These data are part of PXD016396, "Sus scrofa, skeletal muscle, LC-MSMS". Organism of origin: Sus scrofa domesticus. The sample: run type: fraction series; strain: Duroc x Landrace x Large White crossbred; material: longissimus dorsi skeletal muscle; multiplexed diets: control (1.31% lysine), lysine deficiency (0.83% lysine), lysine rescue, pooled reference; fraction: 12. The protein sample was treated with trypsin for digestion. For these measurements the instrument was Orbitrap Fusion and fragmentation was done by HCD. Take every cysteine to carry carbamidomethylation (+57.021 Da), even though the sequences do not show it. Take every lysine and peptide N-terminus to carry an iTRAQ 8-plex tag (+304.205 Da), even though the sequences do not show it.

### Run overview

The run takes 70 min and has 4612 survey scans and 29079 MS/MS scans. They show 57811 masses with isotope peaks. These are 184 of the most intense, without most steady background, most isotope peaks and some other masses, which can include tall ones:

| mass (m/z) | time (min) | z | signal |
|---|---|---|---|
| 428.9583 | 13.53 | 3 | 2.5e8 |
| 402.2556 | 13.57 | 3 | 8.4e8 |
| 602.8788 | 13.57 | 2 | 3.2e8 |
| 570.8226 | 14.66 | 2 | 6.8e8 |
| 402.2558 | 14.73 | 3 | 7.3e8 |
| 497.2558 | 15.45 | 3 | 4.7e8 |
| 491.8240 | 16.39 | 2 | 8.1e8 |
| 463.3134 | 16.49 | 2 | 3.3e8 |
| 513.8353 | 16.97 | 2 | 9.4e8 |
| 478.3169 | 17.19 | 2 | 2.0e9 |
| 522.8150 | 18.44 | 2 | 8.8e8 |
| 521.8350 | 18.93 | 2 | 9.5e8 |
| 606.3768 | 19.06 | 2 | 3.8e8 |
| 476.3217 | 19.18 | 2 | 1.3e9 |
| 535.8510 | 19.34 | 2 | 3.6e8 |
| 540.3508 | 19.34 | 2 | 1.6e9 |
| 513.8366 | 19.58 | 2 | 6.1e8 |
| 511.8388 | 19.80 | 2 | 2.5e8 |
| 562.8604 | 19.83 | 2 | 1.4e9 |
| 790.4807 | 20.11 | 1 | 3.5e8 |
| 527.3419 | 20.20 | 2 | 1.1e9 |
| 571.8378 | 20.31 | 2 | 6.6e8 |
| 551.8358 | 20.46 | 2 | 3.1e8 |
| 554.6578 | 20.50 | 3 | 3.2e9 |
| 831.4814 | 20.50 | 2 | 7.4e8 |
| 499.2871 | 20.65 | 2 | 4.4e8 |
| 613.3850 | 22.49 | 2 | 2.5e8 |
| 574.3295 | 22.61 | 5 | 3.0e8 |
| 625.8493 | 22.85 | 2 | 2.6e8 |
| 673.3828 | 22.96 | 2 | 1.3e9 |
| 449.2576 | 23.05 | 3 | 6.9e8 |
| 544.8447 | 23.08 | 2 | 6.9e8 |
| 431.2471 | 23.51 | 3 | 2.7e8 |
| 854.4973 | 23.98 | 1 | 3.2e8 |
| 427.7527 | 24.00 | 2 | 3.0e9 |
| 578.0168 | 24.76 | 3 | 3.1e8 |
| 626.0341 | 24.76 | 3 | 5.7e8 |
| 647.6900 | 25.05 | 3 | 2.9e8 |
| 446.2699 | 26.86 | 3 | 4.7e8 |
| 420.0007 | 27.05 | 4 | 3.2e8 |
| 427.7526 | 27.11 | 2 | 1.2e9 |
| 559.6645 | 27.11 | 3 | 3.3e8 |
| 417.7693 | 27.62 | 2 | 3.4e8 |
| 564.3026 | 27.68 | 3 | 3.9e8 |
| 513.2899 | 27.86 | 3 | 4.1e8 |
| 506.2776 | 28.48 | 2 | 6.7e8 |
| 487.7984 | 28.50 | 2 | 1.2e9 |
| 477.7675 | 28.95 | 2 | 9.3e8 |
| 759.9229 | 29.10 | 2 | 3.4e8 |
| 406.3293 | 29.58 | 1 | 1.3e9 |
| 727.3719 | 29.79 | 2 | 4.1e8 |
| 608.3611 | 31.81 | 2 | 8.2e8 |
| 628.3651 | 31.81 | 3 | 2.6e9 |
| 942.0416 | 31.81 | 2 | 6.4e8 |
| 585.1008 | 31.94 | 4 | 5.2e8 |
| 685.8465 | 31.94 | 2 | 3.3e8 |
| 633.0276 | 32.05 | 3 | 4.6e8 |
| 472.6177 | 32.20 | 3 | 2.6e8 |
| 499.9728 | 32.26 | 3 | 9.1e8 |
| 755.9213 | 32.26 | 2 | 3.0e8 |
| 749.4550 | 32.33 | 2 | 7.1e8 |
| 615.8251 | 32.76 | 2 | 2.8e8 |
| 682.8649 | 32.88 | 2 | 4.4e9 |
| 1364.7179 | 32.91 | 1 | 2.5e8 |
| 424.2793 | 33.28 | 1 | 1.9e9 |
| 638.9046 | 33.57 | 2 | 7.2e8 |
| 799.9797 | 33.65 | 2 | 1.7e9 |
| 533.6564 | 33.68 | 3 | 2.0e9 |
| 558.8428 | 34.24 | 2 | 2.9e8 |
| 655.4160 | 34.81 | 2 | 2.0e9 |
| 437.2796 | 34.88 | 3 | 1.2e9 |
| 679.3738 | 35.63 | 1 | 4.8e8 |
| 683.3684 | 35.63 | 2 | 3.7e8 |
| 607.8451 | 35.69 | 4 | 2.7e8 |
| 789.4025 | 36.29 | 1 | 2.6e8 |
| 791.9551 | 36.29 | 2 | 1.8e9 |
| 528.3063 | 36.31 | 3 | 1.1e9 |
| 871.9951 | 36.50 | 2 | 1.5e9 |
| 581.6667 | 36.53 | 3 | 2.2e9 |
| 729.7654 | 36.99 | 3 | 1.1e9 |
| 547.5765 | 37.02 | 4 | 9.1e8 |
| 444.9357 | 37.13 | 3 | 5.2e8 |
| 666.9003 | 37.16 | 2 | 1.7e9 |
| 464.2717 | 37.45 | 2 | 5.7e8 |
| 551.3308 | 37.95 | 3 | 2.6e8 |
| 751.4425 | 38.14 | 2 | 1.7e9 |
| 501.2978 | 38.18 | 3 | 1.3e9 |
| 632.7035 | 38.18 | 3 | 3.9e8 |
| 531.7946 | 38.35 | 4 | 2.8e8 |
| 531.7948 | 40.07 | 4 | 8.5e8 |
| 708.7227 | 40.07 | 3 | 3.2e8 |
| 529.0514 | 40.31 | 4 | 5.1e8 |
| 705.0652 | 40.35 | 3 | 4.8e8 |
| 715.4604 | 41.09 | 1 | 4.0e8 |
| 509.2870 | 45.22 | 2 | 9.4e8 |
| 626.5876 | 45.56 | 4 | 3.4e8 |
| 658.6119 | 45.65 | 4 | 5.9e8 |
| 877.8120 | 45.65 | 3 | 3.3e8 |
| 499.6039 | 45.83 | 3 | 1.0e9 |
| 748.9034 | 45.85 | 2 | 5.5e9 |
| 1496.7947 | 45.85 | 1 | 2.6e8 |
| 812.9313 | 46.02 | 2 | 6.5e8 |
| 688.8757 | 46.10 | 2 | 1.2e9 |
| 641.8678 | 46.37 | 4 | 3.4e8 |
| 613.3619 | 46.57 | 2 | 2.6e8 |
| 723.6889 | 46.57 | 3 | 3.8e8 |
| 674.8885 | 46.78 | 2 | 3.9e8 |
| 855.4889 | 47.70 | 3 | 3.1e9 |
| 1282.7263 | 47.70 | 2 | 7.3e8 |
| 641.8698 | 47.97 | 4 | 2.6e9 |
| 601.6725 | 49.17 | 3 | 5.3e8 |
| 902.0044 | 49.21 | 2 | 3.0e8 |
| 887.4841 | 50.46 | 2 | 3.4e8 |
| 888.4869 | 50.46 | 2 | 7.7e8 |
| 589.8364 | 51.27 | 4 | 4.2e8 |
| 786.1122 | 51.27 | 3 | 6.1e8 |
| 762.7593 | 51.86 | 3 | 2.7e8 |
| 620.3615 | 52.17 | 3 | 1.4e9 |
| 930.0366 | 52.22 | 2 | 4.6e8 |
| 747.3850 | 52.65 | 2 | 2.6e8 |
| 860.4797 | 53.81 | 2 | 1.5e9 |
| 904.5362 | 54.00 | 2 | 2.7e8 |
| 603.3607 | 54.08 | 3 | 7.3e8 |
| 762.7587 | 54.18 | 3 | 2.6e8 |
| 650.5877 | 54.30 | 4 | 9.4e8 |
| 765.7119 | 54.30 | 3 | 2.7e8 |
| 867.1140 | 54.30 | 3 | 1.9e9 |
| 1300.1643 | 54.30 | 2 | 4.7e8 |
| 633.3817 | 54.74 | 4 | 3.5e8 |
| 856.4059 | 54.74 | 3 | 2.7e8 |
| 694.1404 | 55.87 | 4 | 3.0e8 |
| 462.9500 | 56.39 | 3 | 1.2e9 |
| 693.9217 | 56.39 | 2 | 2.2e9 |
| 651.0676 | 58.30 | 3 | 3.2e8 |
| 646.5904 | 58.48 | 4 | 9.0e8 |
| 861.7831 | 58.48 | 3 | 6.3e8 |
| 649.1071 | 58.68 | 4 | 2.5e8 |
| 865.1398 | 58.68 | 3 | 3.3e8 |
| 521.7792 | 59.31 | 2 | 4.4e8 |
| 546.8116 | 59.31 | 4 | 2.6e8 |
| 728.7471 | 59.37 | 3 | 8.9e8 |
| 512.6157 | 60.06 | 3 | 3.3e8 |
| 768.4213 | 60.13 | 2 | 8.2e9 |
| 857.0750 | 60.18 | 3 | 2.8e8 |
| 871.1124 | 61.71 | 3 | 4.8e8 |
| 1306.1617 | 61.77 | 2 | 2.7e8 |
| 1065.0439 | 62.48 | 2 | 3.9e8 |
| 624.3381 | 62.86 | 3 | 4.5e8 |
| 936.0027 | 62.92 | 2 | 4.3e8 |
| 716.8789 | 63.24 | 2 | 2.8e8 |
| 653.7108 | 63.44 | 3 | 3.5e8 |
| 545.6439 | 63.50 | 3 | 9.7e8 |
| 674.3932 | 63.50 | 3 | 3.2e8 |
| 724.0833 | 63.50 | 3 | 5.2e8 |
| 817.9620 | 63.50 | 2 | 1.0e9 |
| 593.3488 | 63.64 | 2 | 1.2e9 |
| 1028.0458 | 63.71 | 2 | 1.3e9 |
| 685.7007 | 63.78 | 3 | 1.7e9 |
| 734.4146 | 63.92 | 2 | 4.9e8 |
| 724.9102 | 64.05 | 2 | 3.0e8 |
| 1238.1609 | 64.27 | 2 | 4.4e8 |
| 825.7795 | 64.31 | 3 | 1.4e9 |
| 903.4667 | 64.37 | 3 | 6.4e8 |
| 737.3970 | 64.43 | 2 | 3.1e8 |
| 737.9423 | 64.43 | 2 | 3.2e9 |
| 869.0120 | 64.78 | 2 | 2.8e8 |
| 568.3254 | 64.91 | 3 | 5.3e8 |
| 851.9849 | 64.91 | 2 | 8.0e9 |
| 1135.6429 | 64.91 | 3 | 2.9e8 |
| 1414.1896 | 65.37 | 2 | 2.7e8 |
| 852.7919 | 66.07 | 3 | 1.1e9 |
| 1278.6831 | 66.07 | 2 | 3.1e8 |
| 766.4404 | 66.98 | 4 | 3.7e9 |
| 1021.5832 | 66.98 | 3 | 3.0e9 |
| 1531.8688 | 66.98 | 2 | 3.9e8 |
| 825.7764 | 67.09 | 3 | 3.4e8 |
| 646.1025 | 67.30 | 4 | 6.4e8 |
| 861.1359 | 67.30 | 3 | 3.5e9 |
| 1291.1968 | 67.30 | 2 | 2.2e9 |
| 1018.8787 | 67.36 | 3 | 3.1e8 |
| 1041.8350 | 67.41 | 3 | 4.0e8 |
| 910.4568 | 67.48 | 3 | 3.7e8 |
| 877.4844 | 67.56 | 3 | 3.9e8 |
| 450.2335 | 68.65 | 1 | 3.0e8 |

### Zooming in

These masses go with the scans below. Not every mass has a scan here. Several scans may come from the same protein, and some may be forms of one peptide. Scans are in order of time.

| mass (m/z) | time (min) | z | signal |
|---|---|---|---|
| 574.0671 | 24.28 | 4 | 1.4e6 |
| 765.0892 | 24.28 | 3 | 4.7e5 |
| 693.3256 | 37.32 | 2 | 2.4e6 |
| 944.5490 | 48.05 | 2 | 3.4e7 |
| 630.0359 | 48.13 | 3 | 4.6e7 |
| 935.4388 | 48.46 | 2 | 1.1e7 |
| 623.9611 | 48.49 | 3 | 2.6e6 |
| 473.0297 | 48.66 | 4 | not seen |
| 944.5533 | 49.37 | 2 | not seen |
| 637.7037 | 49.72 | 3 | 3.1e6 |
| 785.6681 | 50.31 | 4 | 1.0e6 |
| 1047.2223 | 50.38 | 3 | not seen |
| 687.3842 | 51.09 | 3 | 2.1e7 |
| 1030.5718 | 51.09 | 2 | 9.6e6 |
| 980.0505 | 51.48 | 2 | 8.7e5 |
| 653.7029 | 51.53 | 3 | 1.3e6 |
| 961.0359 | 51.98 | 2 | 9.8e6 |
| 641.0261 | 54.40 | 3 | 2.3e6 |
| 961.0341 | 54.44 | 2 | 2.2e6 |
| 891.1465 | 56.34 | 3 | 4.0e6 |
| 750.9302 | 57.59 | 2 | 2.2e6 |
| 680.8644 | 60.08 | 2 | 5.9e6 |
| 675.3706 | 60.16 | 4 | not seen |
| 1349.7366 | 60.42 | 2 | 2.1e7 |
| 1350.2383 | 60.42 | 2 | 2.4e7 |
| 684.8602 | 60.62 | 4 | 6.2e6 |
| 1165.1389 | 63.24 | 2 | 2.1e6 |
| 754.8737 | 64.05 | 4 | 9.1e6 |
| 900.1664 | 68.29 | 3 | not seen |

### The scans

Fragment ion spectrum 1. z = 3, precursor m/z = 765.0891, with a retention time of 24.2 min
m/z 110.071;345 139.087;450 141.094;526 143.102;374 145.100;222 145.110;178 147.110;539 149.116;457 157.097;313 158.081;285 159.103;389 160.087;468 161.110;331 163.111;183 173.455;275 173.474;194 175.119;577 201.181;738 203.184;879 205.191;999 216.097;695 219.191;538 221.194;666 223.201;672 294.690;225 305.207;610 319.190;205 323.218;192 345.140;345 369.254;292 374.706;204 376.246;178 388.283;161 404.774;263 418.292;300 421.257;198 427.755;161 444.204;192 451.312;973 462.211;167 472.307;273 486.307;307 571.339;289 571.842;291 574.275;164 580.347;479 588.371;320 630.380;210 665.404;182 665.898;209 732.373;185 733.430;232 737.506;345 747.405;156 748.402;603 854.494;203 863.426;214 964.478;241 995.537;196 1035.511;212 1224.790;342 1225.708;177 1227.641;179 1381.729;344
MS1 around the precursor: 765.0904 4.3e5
Peak identities: 451.312 y1; 588.371 y2; 294.690 y2 2+; 748.402 y3; 374.706 y3 2+; 863.426 y4; 964.478 y5; 1035.511 y6; 737.506 b1; 369.254 b1 2+; 404.774 b2 2+; 486.307 b3 2+; 580.347 b5 2+; 665.404 b7 2+; 571.339 y2-NH3; 571.842 b5-NH3 2+; 110.071 H immonium
Best candidate: KAYSTVATN(+0.98)CHK
Confidence: near certain, 99%
Next best: none
Source protein: Titin (A0A480SN35)

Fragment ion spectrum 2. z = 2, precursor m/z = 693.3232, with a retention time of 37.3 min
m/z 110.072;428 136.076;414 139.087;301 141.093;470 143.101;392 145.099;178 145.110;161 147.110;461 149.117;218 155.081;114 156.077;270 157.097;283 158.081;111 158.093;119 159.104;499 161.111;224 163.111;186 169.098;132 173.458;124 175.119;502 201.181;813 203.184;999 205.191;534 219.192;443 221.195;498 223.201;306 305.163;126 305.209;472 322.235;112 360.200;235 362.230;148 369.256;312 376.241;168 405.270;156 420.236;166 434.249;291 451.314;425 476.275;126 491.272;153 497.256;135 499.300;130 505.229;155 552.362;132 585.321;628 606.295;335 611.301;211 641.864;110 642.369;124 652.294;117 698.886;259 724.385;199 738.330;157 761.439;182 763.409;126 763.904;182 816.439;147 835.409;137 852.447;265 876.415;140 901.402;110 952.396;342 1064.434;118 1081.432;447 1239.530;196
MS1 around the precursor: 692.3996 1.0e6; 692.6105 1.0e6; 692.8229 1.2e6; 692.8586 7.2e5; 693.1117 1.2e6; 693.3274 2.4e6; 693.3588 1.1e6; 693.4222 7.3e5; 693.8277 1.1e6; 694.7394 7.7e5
Peak identities: 175.119 y1; 952.396 y7; 434.249 b1; 491.272 b2; 738.330 b4; 901.402 b5; 158.093 y1-NH3; 305.163 y2-NH3; 136.076 Y immonium; 305.209 tag ion
Best candidate: EGCSYYFR
Confidence: likely, 65%
Next best: none
Source protein: Titin (A0A480SN35), if the peptide is right

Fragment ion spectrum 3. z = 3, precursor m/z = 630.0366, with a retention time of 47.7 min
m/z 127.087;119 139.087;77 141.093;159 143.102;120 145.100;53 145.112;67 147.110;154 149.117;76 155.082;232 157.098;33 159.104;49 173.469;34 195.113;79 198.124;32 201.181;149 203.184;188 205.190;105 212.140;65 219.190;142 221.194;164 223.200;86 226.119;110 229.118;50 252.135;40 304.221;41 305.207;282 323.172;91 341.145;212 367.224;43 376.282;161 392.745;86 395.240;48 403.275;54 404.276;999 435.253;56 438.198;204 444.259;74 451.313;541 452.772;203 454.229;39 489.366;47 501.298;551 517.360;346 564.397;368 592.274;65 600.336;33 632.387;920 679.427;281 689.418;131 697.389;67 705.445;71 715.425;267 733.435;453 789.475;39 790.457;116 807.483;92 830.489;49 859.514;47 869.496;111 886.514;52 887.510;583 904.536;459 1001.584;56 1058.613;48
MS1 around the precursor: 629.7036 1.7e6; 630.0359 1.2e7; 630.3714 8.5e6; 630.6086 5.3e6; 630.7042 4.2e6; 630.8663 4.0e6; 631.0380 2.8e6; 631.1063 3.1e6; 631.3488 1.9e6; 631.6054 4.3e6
Peak identities: 451.313 y1; 564.397 y2; 679.427 y3; 807.483 y4; 904.536 y5; 452.772 y5 2+; 1001.584 y6; 501.298 y6 2+; 1058.613 y7; 404.276 b1; 517.360 b2; 632.387 b3; 733.435 b4; 830.489 b5; 887.510 b6; 789.475 y4-H2O; 790.457 y4-NH3; 395.240 y4-H2O 2+; 886.514 y5-H2O; 444.259 y5-NH3 2+; 715.425 b4-H2O; 869.496 b6-H2O; 376.282 a1; 489.366 a2; 705.445 a4; 859.514 a6; 127.087 int. PG-CO; 155.082 int. PG; 195.113 int. PP; 198.124 int. PQ-CO; 226.119 int. PQ; 229.118 int. LD; 323.172 int. PPQ; 341.145 int. PQD; 438.198 int. PPQD; 454.229 int. PQDL
Best candidate: VLDTPGPPQDLK
Confidence: near certain, 99%
Next best: none
Source protein: Titin (A0A480SN35)

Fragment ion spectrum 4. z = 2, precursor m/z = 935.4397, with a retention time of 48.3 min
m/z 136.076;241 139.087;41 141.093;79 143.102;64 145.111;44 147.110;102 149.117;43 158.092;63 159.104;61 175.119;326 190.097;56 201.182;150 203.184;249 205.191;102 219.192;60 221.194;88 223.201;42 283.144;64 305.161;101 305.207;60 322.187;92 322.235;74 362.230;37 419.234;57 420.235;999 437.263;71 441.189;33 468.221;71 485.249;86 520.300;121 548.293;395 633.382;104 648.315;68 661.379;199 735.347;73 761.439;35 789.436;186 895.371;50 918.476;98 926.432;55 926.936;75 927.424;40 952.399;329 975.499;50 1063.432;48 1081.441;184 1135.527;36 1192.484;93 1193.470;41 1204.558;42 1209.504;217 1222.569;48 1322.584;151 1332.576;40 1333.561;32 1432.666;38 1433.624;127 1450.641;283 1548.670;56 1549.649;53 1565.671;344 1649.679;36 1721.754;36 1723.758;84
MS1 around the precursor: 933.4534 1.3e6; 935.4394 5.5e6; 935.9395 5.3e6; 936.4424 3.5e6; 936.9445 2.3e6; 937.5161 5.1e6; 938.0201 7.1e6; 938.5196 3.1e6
Peak identities: 175.119 y1; 322.187 y2; 485.249 y3; 648.315 y4; 735.347 y5; 895.371 y6; 952.399 y7; 1081.441 y8; 1209.504 y9; 1322.584 y10; 1450.641 y11; 420.235 b1; 548.293 b2; 661.379 b3; 789.436 b4; 918.476 b5; 975.499 b6; 1135.527 b7; 1222.569 b8; 1548.670 b10; 158.092 y1-NH3; 305.161 y2-NH3; 468.221 y3-NH3; 1063.432 y8-H2O; 1192.484 y9-NH3; 1433.624 y11-NH3; 1204.558 b8-H2O; 520.300 a2; 633.382 a3; 761.439 a4; 926.432 precursor-H2O 2+; 926.936 precursor-NH3 2+; 136.076 Y immonium
Best candidate: DQLQEGCSYYFR
Confidence: near certain, 99%
Next best: none
Source protein: Titin (A0A480SN35)

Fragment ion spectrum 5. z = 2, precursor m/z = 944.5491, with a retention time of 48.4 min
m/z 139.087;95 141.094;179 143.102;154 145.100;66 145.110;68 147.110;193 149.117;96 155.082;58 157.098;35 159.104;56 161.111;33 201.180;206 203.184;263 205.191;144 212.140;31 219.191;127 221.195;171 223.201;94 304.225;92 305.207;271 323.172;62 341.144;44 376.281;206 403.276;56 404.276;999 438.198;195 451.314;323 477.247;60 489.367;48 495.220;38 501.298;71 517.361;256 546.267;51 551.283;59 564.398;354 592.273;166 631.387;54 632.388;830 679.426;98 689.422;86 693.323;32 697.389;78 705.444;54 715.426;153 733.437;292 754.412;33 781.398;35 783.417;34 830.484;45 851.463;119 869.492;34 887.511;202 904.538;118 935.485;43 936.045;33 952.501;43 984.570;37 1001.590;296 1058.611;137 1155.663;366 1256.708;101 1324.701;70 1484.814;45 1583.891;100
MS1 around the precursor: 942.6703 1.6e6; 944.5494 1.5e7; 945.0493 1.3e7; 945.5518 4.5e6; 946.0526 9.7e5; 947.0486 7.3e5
The same neutral mass as scan 3, at another charge. Shared peaks include scan 3's b6, y1, y2, y3, y5, y6, y6 2+ and y7.
Peak identities: 451.314 y1; 564.398 y2; 679.426 y3; 904.538 y5; 1001.590 y6; 501.298 y6 2+; 1058.611 y7; 1155.663 y8; 1256.708 y9; 1484.814 y11; 404.276 b1; 517.361 b2; 632.388 b3; 733.437 b4; 830.484 b5; 887.511 b6; 984.570 b7; 1324.701 b10; 715.426 b4-H2O; 869.492 b6-H2O; 376.281 a1; 489.367 a2; 705.444 a4; 936.045 precursor-NH3 2+; 155.082 int. PG; 323.172 int. PPQ; 341.144 int. PQD; 438.198 int. PPQD; 477.247 int. PGPPQ; 551.283 int. PPQDL; 592.273 int. PGPPQD
Best candidate: VLDTPGPPQDLK
Confidence: near certain, 99%
Next best: none
Source protein: Titin (A0A480SN35)

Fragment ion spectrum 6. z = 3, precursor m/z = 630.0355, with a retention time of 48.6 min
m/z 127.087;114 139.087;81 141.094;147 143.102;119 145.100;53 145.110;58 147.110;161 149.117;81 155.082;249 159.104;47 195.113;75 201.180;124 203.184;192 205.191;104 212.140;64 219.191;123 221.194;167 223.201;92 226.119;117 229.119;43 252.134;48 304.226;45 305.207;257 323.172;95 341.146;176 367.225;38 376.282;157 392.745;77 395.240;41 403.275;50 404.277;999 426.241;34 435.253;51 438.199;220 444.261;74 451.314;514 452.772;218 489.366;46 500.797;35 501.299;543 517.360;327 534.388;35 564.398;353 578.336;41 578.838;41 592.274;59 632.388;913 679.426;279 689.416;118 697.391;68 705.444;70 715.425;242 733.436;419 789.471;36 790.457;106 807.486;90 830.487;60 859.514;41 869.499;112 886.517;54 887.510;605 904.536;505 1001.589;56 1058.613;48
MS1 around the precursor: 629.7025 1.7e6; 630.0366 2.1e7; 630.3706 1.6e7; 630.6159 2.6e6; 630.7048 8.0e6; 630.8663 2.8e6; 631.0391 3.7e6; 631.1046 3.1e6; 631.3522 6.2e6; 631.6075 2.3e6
Same neutral mass as scan 5, at another charge and at about the same time. Shared peaks include that scan's b6, y1, y2, y3, y5, y6, y6 2+ and y7.
Peak identities: 451.314 y1; 564.398 y2; 679.426 y3; 807.486 y4; 904.536 y5; 452.772 y5 2+; 1001.589 y6; 501.299 y6 2+; 1058.613 y7; 578.336 y8 2+; 404.277 b1; 517.360 b2; 632.388 b3; 733.436 b4; 830.487 b5; 887.510 b6; 789.471 y4-H2O; 790.457 y4-NH3; 395.240 y4-H2O 2+; 886.517 y5-H2O; 444.261 y5-NH3 2+; 715.425 b4-H2O; 869.499 b6-H2O; 376.282 a1; 489.366 a2; 705.444 a4; 859.514 a6; 127.087 int. PG-CO; 155.082 int. PG; 195.113 int. PP; 226.119 int. PQ; 229.119 int. LD; 252.134 int. PGP; 323.172 int. PPQ; 341.146 int. PQD; 438.199 int. PPQD; 592.274 int. PGPPQD; 578.838 y8 2+ iso1
Best candidate: VLDTPGPPQDLK
Confidence: near certain, 99%
Next best: none
Source protein: Titin (A0A480SN35)

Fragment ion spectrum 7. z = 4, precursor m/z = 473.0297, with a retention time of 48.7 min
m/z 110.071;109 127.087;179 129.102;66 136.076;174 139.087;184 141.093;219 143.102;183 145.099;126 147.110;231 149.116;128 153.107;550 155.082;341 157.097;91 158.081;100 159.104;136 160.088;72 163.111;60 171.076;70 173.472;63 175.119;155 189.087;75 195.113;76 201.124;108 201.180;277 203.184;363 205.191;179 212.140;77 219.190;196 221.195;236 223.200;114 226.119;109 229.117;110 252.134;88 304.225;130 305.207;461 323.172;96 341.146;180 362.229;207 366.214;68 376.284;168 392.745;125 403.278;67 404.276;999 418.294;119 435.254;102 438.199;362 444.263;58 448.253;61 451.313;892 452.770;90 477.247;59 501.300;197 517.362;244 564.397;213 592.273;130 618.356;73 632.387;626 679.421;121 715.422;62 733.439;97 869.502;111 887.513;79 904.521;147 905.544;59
Peak identities: 451.313 y1; 564.397 y2; 679.421 y3; 904.521 y5; 452.770 y5 2+; 501.300 y6 2+; 404.276 b1; 517.362 b2; 632.387 b3; 733.439 b4; 887.513 b6; 444.263 y5-NH3 2+; 715.422 b4-H2O; 869.502 b6-H2O; 376.284 a1; 252.134 int. PGP; 341.146 int. PQD
Best candidate: VLDTPGPPQDLK via the M+1 peak
Confidence: near certain, 99%
Next best: none
Source protein: Titin (A0A480SN35)

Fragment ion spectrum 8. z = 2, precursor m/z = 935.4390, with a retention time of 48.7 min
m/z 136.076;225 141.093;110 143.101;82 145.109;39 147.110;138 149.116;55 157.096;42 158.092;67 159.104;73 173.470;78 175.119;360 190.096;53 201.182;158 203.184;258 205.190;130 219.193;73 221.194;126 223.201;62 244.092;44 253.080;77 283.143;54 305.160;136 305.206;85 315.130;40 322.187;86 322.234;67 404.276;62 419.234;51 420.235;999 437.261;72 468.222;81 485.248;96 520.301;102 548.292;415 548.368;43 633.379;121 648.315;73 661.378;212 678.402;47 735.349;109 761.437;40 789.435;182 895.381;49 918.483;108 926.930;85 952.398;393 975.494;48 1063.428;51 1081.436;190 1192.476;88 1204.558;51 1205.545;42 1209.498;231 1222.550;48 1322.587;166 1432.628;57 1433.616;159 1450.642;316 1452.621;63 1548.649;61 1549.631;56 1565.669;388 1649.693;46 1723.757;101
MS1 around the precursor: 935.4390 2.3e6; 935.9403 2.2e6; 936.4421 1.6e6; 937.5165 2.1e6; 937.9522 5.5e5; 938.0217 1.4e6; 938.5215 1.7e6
The same precursor as scan 4 and at about the same time. Shared peaks include that scan's y4, y5, y6, y7, y8, y9, y10 and y11.
Peak identities: 175.119 y1; 322.187 y2; 485.248 y3; 648.315 y4; 735.349 y5; 895.381 y6; 952.398 y7; 1081.436 y8; 1209.498 y9; 1322.587 y10; 1450.642 y11; 420.235 b1; 548.292 b2; 661.378 b3; 789.435 b4; 918.483 b5; 975.494 b6; 1222.550 b8; 158.092 y1-NH3; 305.160 y2-NH3; 468.222 y3-NH3; 1063.428 y8-H2O; 1192.476 y9-NH3; 1432.628 y11-H2O; 1433.616 y11-NH3; 1204.558 b8-H2O; 1205.545 b8-NH3; 520.301 a2; 633.379 a3; 926.930 precursor-NH3 2+; 315.130 int. QEG; 136.076 Y immonium
Best candidate: DQLQEGCSYYFR
Confidence: near certain, 99%
Next best: none
Source protein: Titin (A0A480SN35)

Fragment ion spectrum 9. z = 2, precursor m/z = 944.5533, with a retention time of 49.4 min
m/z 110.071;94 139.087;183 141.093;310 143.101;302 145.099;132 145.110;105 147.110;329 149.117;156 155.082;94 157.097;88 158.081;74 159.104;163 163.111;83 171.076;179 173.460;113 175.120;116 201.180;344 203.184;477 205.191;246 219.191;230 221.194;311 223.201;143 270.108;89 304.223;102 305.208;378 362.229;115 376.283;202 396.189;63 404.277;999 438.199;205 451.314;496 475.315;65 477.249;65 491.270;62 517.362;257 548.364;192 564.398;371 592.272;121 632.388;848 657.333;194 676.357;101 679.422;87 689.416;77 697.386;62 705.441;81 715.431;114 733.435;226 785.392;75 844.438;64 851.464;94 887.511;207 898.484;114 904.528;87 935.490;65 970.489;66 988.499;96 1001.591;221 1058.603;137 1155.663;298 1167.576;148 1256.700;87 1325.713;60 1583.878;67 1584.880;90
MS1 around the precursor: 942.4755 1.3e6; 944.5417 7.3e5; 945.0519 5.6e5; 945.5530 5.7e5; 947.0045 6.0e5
The same neutral mass as scan 3, at another charge, but 2 min later. The peaks in common include that scan's b4, b6, y1, y2, y3, y5, y6 and y7.
Peak identities: 451.314 y1; 564.398 y2; 679.422 y3; 904.528 y5; 1001.591 y6; 1058.603 y7; 1155.663 y8; 1256.700 y9; 404.277 b1; 517.362 b2; 632.388 b3; 733.435 b4; 887.511 b6; 715.431 b4-H2O; 376.283 a1; 705.441 a4; 592.272 int. PGPPQD; 305.208 tag ion
Best candidate: VLDTPGPPQDLK
Confidence: near certain, 99%
Next best: none
Source protein: Titin (A0A480SN35)

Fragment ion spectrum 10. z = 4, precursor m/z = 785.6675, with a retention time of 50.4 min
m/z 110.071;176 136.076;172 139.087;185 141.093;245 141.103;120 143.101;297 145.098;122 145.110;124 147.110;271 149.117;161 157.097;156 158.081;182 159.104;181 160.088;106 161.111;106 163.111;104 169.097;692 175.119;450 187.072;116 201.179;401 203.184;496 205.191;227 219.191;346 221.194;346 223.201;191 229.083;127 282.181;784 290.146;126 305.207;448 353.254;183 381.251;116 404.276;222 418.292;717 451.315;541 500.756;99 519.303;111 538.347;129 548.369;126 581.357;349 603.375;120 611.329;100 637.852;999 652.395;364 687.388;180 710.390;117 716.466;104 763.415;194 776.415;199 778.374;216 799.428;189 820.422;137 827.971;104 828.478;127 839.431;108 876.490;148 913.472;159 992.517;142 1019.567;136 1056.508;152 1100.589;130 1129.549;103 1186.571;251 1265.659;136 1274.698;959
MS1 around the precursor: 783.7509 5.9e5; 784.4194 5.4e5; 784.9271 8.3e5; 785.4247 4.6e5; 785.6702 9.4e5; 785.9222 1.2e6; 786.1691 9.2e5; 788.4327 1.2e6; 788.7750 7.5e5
Peak identities: 175.119 y1; 290.146 y2; 1019.567 y6; 1274.698 y9; 637.852 y9 2+; 687.388 y10 2+; 827.971 y13 2+; 418.292 b1; 581.357 b2; 652.395 b3; 799.428 b4; 913.472 b5; 1129.549 b7; 1186.571 b8; 282.181 int. PAL; 381.251 int. PALV; 136.076 Y immonium; 828.478 y13 2+ iso1
Best candidate: IYAM(+15.99)NSEGIGEPALVPGTPKAEDR
Confidence: near certain, 99%
Next best: none
Source protein: Titin (A0A480SN35)

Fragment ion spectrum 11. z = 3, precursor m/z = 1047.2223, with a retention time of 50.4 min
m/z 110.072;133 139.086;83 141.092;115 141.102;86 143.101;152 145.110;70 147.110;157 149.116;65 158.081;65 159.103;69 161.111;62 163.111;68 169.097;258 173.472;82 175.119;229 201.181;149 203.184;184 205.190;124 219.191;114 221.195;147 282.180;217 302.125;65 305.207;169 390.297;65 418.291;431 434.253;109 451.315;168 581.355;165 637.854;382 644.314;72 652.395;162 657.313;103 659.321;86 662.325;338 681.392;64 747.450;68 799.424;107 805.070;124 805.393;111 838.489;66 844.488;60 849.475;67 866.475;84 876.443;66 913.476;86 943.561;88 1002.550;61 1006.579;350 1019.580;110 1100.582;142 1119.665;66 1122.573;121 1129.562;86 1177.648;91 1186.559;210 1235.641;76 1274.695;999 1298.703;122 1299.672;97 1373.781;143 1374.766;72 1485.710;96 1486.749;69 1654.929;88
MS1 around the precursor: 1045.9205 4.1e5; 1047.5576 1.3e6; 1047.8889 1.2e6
Same neutral mass as scan 10, in a different charge state and at about the same time. The peaks in common include that scan's b4, b5, b7, b8, y1, y6, y9 and y9 2+.
Peak identities: 175.119 y1; 1019.580 y6; 1177.648 y8; 1274.695 y9; 637.854 y9 2+; 1373.781 y10; 1654.929 y13; 418.291 b1; 581.355 b2; 652.395 b3; 799.424 b4; 913.476 b5; 1129.562 b7; 1186.559 b8; 1299.672 b9; 1485.710 b11; 1002.550 y6-NH3; 1235.641 y21-H2O 2+; 849.475 b5-CH4SO; 1122.573 b8-CH4SO; 390.297 a1; 141.102 int. PA-CO; 169.097 int. PA; 282.180 int. PAL
Best candidate: IYAM(+15.99)NSEGIGEPALVPGTPKAEDR
Confidence: near certain, 99%
Next best: none
Source protein: Titin (A0A480SN35)

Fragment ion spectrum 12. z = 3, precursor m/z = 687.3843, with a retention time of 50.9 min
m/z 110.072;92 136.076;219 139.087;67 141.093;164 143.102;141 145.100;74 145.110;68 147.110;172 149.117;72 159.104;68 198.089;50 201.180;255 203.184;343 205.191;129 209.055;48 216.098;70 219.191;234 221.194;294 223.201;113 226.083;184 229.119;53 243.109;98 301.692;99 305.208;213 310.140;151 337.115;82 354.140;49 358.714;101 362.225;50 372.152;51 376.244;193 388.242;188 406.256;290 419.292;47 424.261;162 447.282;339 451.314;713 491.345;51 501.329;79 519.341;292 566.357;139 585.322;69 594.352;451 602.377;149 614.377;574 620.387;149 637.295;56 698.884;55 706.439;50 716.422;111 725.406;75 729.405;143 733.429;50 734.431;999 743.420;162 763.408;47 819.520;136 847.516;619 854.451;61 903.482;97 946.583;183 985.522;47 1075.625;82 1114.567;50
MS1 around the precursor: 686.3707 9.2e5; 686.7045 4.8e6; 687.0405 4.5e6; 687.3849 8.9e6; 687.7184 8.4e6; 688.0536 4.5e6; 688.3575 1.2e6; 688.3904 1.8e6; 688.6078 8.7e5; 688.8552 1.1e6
Peak identities: 451.314 y1; 614.377 y2; 743.420 y3; 985.522 y5; 1114.567 y6; 406.256 b1; 519.341 b2; 620.387 b3; 734.431 b4; 847.516 b5; 946.583 b6; 1075.625 b7; 725.406 y3-H2O; 854.451 y4-NH3; 501.329 b2-H2O; 602.377 b3-H2O; 716.422 b4-H2O; 491.345 a2; 706.439 a4; 819.520 a5; 216.098 int. TN; 229.119 int. VE; 243.109 int. NQ; 354.140 int. ENQ-H2O; 372.152 int. ENQ; 136.076 Y immonium
Best candidate: TITNLVENQEYK
Confidence: near certain, 99%
Next best: none
Source protein: Titin (A0A480SN35)

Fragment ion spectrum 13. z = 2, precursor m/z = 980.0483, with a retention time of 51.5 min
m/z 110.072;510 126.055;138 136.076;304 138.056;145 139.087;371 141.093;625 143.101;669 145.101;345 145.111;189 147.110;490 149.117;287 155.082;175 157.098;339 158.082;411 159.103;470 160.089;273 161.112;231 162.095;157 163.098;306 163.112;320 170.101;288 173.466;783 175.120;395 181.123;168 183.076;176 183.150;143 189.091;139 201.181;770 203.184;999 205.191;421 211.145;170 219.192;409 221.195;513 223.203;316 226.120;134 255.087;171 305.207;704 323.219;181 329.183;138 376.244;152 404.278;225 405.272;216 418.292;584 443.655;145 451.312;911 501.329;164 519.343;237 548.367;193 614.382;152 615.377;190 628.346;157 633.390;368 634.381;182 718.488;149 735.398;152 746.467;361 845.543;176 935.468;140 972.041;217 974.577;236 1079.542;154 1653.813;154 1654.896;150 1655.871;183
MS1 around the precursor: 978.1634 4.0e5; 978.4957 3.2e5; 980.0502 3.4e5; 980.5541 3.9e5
Against scan 12, this peptide measures about 101.05 Da lighter. The peaks in common include scan 12's y1 and y2. Moved by the same mass: that scan's b2 to 418.292 (b1 here), b3 to 519.343 (b2 here), b4 to 633.390 (b3 here), b5 to 746.467 (b4 here), b6 to 845.543 (b5 here).
Peak identities: 451.312 y1; 614.382 y2; 418.292 b1; 519.343 b2; 633.390 b3; 746.467 b4; 845.543 b5; 974.577 b6; 501.329 b2-H2O; 615.377 b3-H2O; 136.076 Y immonium
Best candidate: ITNLVENQEYK
Confidence: near certain, 99%
Next best: none
Source protein: Titin (A0A480SN35)

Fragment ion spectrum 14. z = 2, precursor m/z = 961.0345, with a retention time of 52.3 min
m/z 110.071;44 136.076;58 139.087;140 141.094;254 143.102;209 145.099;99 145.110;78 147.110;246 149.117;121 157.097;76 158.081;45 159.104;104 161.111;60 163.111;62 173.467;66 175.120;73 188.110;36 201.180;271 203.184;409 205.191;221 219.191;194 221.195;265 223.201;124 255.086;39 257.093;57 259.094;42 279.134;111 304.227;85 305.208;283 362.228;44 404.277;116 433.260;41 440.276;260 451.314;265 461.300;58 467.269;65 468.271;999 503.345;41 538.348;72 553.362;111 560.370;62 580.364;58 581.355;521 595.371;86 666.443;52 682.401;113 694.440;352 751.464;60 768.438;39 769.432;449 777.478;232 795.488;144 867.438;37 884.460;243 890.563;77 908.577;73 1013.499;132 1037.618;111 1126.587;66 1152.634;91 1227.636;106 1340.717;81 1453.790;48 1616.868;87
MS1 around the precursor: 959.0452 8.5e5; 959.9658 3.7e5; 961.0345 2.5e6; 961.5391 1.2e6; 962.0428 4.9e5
Peak identities: 451.314 y1; 538.348 y2; 595.371 y3; 682.401 y4; 769.432 y5; 884.460 y6; 1013.499 y7; 1126.587 y8; 1227.636 y9; 1340.717 y10; 1453.790 y11; 468.271 b1; 581.355 b2; 694.440 b3; 795.488 b4; 908.577 b5; 1037.618 b6; 1152.634 b7; 867.438 y6-NH3; 777.478 b4-H2O; 890.563 b5-H2O; 440.276 a1; 553.362 a2; 666.443 a3; 136.076 Y immonium
Best candidate: YILTIEN(+0.98)SSGSK
Confidence: near certain, 99%
Next best: none
Source protein: Titin (A0A480SN35)

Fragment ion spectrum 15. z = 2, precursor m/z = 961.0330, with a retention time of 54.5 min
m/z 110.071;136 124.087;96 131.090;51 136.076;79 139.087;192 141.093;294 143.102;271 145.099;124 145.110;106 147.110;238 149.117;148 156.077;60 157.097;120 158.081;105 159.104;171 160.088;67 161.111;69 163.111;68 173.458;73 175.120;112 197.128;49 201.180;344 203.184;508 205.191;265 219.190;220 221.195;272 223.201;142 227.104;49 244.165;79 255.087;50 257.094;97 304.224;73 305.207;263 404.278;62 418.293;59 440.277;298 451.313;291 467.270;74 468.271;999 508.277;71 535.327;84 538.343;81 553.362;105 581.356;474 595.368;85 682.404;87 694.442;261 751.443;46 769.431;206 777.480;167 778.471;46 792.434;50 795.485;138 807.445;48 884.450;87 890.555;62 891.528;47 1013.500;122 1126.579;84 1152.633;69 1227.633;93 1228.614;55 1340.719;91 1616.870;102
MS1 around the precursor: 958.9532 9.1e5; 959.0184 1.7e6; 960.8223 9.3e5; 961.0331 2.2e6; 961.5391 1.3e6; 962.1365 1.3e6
Same precursor as scan 14, but 2 min later. The peaks in common include scan 14's y3, y4, y5, y6, y7, y8, y9 and y10.
Peak identities: 451.313 y1; 538.343 y2; 595.368 y3; 682.404 y4; 769.431 y5; 884.450 y6; 1013.500 y7; 1126.579 y8; 1227.633 y9; 1340.719 y10; 468.271 b1; 581.356 b2; 694.442 b3; 795.485 b4; 1152.633 b7; 777.480 b4-H2O; 890.555 b5-H2O; 440.277 a1; 553.362 a2; 136.076 Y immonium
Best candidate: YILTIEN(+0.98)SSGSK
Confidence: near certain, 99%
Next best: none
Source protein: Titin (A0A480SN35)

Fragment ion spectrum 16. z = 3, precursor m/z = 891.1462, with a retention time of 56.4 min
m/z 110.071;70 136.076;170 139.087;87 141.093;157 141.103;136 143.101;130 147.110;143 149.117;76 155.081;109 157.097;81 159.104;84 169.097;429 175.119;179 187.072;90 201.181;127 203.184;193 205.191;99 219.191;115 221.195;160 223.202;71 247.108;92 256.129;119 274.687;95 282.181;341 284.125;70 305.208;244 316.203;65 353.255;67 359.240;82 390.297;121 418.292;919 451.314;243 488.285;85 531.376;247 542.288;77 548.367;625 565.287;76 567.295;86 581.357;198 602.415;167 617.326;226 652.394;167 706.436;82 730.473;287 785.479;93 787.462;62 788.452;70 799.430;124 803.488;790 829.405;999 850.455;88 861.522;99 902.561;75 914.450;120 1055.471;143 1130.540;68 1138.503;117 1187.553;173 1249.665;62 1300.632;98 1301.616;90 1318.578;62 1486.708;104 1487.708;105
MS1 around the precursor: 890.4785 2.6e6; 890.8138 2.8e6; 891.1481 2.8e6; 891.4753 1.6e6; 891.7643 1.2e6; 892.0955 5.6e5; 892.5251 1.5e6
Peak identities: 451.314 y1; 548.367 y2; 274.687 y2 2+; 706.436 y4; 803.488 y5; 902.561 y6; 418.292 b1; 581.357 b2; 652.394 b3; 799.430 b4; 914.450 b5; 1130.540 b7; 1187.553 b8; 1300.632 b9; 1486.708 b11; 316.203 y3-H2O 2+; 785.479 y5-H2O; 850.455 b5-CH4SO; 390.297 a1; 256.129 int. PGT; 282.181 int. PAL; 284.125 int. GEP; 136.076 Y immonium; 1487.708 b11 iso1
Best candidate: IYAM(+15.99)N(+0.98)SEGIGEPALVPGTPK via the M+2 peak
Confidence: very likely, 90%
Next best: none
Source protein: Titin (A0A480SN35)

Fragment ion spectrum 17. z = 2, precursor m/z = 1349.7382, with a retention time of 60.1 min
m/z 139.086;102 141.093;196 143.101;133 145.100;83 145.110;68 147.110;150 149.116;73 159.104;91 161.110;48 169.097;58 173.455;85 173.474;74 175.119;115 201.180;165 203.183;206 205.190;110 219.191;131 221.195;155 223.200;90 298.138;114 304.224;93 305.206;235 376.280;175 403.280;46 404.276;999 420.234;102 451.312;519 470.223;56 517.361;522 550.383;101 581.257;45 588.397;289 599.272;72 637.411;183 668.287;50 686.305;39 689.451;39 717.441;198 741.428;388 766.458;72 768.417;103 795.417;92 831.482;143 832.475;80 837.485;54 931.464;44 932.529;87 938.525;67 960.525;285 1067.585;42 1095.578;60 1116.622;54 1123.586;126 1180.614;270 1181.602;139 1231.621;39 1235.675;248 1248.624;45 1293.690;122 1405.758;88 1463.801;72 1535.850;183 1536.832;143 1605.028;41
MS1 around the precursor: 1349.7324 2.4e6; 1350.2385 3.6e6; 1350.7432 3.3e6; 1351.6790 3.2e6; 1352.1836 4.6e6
Peak identities: 451.312 y1; 550.383 y2; 637.411 y3; 766.458 y4; 837.485 y5; 938.525 y6; 1067.585 y7; 1235.675 y9; 1405.758 y11; 404.276 b1; 517.361 b2; 588.397 b3; 717.441 b4; 831.482 b5; 960.525 b6; 1123.586 b7; 1180.614 b8; 1293.690 b9; 1463.801 b11; 376.280 a1; 932.529 a6; 169.097 int. PA; 298.138 int. PAE; 470.223 int. PAETA
Best candidate: VLAENEYGIGLPAETAESVK
Confidence: near certain, 99%
Next best: none
Source protein: Titin (A0A480SN35)

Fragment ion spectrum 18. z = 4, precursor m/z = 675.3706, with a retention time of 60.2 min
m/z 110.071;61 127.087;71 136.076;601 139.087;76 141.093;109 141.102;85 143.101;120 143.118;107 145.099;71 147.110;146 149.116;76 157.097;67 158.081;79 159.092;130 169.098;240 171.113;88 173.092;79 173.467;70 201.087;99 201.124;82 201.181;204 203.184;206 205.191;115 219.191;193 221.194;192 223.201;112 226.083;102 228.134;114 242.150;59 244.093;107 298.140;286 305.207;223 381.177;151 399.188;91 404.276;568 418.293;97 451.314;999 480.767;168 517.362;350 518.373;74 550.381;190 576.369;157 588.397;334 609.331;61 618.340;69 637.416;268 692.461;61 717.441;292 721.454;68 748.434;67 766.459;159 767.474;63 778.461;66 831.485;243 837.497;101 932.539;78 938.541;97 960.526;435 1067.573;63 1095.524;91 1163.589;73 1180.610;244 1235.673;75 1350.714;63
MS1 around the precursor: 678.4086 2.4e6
The same neutral mass as scan 17, in a different charge state and at about the same time. Shared peaks include scan 17's b8, y1, y2, y3, y4, y5, y6 and y9.
Peak identities: 451.314 y1; 550.381 y2; 637.416 y3; 766.459 y4; 837.497 y5; 938.541 y6; 1235.673 y9; 618.340 y9 2+; 404.276 b1; 517.362 b2; 588.397 b3; 717.441 b4; 831.485 b5; 960.526 b6; 1180.610 b8; 1350.714 b10; 609.331 y9-H2O 2+; 1163.589 b8-NH3; 141.102 int. PA-CO; 143.118 int. GI-CO; 169.098 int. PA; 171.113 int. GI; 173.092 int. TA; 201.087 int. AE; 226.083 int. EN-H2O; 228.134 int. GIG; 244.093 int. EN; 298.140 int. PAE; 399.188 int. PAET; 136.076 Y immonium
Best candidate: VLAENEYGIGLPAETAESVK
Confidence: near certain, 99%
Next best: none
Source protein: Titin (A0A480SN35)

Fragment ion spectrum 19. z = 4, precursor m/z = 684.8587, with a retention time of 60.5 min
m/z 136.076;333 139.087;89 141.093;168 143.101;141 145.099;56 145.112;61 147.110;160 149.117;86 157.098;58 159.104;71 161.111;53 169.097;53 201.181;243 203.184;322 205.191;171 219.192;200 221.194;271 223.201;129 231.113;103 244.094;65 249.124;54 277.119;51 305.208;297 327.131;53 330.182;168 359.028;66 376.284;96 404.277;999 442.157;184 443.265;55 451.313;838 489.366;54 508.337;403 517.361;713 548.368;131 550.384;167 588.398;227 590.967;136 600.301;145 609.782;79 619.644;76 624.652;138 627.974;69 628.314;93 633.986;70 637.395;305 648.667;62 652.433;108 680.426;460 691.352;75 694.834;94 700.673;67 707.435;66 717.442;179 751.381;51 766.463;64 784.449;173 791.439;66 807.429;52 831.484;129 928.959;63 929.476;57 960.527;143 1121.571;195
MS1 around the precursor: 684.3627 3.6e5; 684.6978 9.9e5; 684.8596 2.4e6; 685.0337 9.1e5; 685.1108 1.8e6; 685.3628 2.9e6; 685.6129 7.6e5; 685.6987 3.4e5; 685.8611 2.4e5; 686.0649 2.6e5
Against scan 17, this peptide measures about 37.94 Da heavier. Shared peaks include scan 17's b2, b3, b4, b5, b6, y1, y2 and y4.
Peak identities: 451.313 y1; 550.384 y2; 766.463 y4; 807.429 y13 2+; 404.277 b1; 517.361 b2; 588.398 b3; 717.442 b4; 831.484 b5; 960.527 b6; 628.314 y9-H2O 2+; 376.284 a1; 489.366 a2; 136.076 Y immonium
Best candidate: VLAENEYGIGLPAETAESVK plus a calcium ion in place of two protons (+37.947 Da), site not determined
Confidence: very likely, 90%
Next best: none
Source protein: Titin (A0A480SN35)

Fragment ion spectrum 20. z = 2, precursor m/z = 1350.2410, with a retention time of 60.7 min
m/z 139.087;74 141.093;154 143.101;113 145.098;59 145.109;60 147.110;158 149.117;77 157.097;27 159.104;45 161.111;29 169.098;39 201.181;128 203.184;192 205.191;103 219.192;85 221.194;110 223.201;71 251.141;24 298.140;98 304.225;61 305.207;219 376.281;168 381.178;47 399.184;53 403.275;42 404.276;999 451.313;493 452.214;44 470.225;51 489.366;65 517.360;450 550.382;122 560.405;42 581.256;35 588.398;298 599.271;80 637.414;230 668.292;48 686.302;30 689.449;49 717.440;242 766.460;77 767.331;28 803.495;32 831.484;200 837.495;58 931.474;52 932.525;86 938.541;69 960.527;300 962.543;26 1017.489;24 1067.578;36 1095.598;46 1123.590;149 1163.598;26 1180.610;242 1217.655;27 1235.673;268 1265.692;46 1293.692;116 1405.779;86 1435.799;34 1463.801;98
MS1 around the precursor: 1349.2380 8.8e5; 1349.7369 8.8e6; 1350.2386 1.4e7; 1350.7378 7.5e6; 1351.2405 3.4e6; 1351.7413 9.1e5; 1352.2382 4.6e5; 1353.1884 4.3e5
Peak identities: 451.313 y1; 550.382 y2; 637.414 y3; 766.460 y4; 837.495 y5; 938.541 y6; 1067.578 y7; 1235.673 y9; 1405.779 y11; 404.276 b1; 517.360 b2; 588.398 b3; 717.440 b4; 831.484 b5; 960.527 b6; 1123.590 b7; 1180.610 b8; 1293.692 b9; 1463.801 b11; 1217.655 y9-H2O; 376.281 a1; 489.366 a2; 560.405 a3; 689.449 a4; 932.525 a6; 1095.598 a7; 1265.692 a9; 1435.799 a11; 169.098 int. PA; 298.140 int. PAE; 399.184 int. PAET; 470.225 int. PAETA
Best candidate: VLAENEYGIGLPAETAESVK via the M+1 peak
Confidence: near certain, 99%
Next best: none
Source protein: Titin (A0A480SN35)

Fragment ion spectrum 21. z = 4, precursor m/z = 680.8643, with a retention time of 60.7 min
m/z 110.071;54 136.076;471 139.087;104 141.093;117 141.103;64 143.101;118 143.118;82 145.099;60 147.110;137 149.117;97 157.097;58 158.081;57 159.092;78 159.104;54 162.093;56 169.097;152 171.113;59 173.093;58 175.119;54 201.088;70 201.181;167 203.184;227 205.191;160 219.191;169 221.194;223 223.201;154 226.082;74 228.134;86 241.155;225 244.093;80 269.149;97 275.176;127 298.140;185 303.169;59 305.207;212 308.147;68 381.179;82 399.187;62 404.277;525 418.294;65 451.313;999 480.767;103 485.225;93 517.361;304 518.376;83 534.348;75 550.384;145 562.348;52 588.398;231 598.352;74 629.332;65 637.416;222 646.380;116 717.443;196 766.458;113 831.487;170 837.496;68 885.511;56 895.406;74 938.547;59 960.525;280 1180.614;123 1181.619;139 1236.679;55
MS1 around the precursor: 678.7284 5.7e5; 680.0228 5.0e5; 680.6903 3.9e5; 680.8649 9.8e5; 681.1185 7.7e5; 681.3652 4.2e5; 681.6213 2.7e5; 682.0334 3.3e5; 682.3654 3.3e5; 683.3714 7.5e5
Compared with scan 17, the neutral mass is about 21.97 Da heavier. Shared peaks include scan 17's b6, b8, y1, y2, y3, y4, y5 and y6.
Peak identities: 451.313 y1; 550.384 y2; 637.416 y3; 766.458 y4; 837.496 y5; 938.547 y6; 629.332 y9 2+; 404.277 b1; 517.361 b2; 588.398 b3; 717.443 b4; 831.487 b5; 960.525 b6; 1180.614 b8; 141.103 int. PA-CO; 143.118 int. GI-CO; 169.097 int. PA; 171.113 int. GI; 173.093 int. TA; 201.088 int. AE; 226.082 int. EN-H2O; 228.134 int. GIG; 244.093 int. EN; 136.076 Y immonium; 1181.619 b8 iso1
Best candidate: VLAENEYGIGLPAETAESVK with a sodium ion in place of a proton (+21.982 Da); the site is not settled
Confidence: very likely, 90%
Next best: none
Source protein: Titin (A0A480SN35)

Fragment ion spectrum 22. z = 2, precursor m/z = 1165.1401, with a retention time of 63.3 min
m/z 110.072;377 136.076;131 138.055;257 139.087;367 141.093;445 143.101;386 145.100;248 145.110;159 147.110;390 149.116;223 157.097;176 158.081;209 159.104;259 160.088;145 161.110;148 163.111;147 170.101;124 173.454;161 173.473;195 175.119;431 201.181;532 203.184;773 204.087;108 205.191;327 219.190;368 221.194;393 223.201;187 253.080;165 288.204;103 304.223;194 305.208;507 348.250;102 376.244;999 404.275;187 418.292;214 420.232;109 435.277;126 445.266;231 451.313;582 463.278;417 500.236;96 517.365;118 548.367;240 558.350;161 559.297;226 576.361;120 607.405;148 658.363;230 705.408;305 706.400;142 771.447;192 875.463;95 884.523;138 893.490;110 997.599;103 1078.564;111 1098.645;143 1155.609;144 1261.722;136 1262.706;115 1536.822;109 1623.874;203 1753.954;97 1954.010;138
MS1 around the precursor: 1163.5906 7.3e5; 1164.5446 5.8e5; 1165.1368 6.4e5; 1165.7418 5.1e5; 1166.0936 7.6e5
Peak identities: 175.119 y1; 559.297 y5; 658.363 y6; 771.447 y7; 884.523 y8; 997.599 y9; 1098.645 y10; 1261.722 y11; 1536.822 y14; 1623.874 y15; 376.244 b1; 463.278 b2; 576.361 b3; 705.408 b4; 893.490 b6; 445.266 b2-H2O; 558.350 b3-H2O; 875.463 b6-H2O; 348.250 a1; 548.367 a3; 136.076 Y immonium
Best candidate: ASIESTSSYTLLIVGNVNR via the M+1 peak
Confidence: near certain, 99%
Next best: none
Source protein: Titin (A0A480SN35)

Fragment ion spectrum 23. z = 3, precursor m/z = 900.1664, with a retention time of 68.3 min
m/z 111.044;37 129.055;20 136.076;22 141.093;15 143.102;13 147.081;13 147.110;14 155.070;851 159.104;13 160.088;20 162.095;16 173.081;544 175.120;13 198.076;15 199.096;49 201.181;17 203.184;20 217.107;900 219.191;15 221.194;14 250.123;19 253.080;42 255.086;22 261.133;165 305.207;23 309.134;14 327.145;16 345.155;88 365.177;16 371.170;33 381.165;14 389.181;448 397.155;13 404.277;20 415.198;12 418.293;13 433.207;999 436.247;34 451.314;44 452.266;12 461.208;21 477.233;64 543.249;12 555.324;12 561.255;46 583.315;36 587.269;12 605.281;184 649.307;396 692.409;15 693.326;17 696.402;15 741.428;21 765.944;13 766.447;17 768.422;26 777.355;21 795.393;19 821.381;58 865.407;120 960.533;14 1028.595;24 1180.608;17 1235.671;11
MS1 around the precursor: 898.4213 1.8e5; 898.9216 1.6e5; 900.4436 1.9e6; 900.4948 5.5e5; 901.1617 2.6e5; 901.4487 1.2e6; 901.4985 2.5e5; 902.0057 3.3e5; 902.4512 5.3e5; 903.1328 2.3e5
The same neutral mass as scan 17, in a different charge state, but 8 min later. Shared peaks include that scan's b1, b6, b8, y1, y4 and y9.
Peak identities: 451.314 y1; 766.447 y4; 1235.671 y9; 404.277 b1; 960.533 b6; 1180.608 b8; 136.076 Y immonium
Best candidate: VLAENEYGIGLPAETAESVK
Confidence: very likely, 90%
Next best: none
Source protein: Titin (A0A480SN35)

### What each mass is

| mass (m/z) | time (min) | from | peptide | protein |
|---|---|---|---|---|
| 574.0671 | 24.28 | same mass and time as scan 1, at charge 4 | KAYSTVATN(+0.98)CHK | Titin (A0A480SN35) |
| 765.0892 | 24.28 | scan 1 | KAYSTVATN(+0.98)CHK | Titin (A0A480SN35) |
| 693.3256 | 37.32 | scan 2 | EGCSYYFR (uncertain) | Titin (A0A480SN35), if the peptide is right |
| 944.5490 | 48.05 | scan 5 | VLDTPGPPQDLK | Titin (A0A480SN35) |
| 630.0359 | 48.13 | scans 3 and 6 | VLDTPGPPQDLK | Titin (A0A480SN35) |
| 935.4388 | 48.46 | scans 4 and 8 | DQLQEGCSYYFR | Titin (A0A480SN35) |
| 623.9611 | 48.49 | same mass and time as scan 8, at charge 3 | DQLQEGCSYYFR | Titin (A0A480SN35) |
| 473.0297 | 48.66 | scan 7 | VLDTPGPPQDLK via the M+1 peak | Titin (A0A480SN35) |
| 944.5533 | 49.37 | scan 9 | VLDTPGPPQDLK | Titin (A0A480SN35) |
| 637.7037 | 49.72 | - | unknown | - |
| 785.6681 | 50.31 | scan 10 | IYAM(+15.99)NSEGIGEPALVPGTPKAEDR | Titin (A0A480SN35) |
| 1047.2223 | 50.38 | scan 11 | IYAM(+15.99)NSEGIGEPALVPGTPKAEDR | Titin (A0A480SN35) |
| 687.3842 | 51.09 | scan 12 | TITNLVENQEYK | Titin (A0A480SN35) |
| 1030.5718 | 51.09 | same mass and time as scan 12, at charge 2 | TITNLVENQEYK | Titin (A0A480SN35) |
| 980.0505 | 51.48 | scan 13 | ITNLVENQEYK | Titin (A0A480SN35) |
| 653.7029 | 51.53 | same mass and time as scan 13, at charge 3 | ITNLVENQEYK | Titin (A0A480SN35) |
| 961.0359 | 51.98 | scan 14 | YILTIEN(+0.98)SSGSK | Titin (A0A480SN35) |
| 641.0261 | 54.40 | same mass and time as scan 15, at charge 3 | YILTIEN(+0.98)SSGSK | Titin (A0A480SN35) |
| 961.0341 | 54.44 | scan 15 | YILTIEN(+0.98)SSGSK | Titin (A0A480SN35) |
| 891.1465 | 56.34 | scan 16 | IYAM(+15.99)N(+0.98)SEGIGEPALVPGTPK via the M+2 peak | Titin (A0A480SN35) |
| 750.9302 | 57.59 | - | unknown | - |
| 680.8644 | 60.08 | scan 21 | VLAENEYGIGLPAETAESVK and a sodium ion in place of a proton (+21.982 Da), position not fixed by the fragments | Titin (A0A480SN35) |
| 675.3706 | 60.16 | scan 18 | VLAENEYGIGLPAETAESVK | Titin (A0A480SN35) |
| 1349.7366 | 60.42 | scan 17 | VLAENEYGIGLPAETAESVK | Titin (A0A480SN35) |
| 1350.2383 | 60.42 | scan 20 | VLAENEYGIGLPAETAESVK via the M+1 peak | Titin (A0A480SN35) |
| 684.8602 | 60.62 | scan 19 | VLAENEYGIGLPAETAESVK with a calcium ion in place of two protons (+37.947 Da) (unlocalised) | Titin (A0A480SN35) |
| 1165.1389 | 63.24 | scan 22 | ASIESTSSYTLLIVGNVNR via the M+1 peak | Titin (A0A480SN35) |
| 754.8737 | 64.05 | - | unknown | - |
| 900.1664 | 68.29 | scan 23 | VLAENEYGIGLPAETAESVK | Titin (A0A480SN35) |

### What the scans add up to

- Scans 1, 3, 4, 5, 6, 7, 8, 9, 10, 11, 12, 13, 14, 15, 16, 17, 18, 19, 20, 21, 22 and 23: 10 peptides of Titin (A0A480SN35). These scans cover residues 16592-16603, 16606-16629, 16680-16698, 16704-16715, 16723-16734, 16771-16782 and 16788-16819 of its 28113 residues. Scan 2 may belong here too.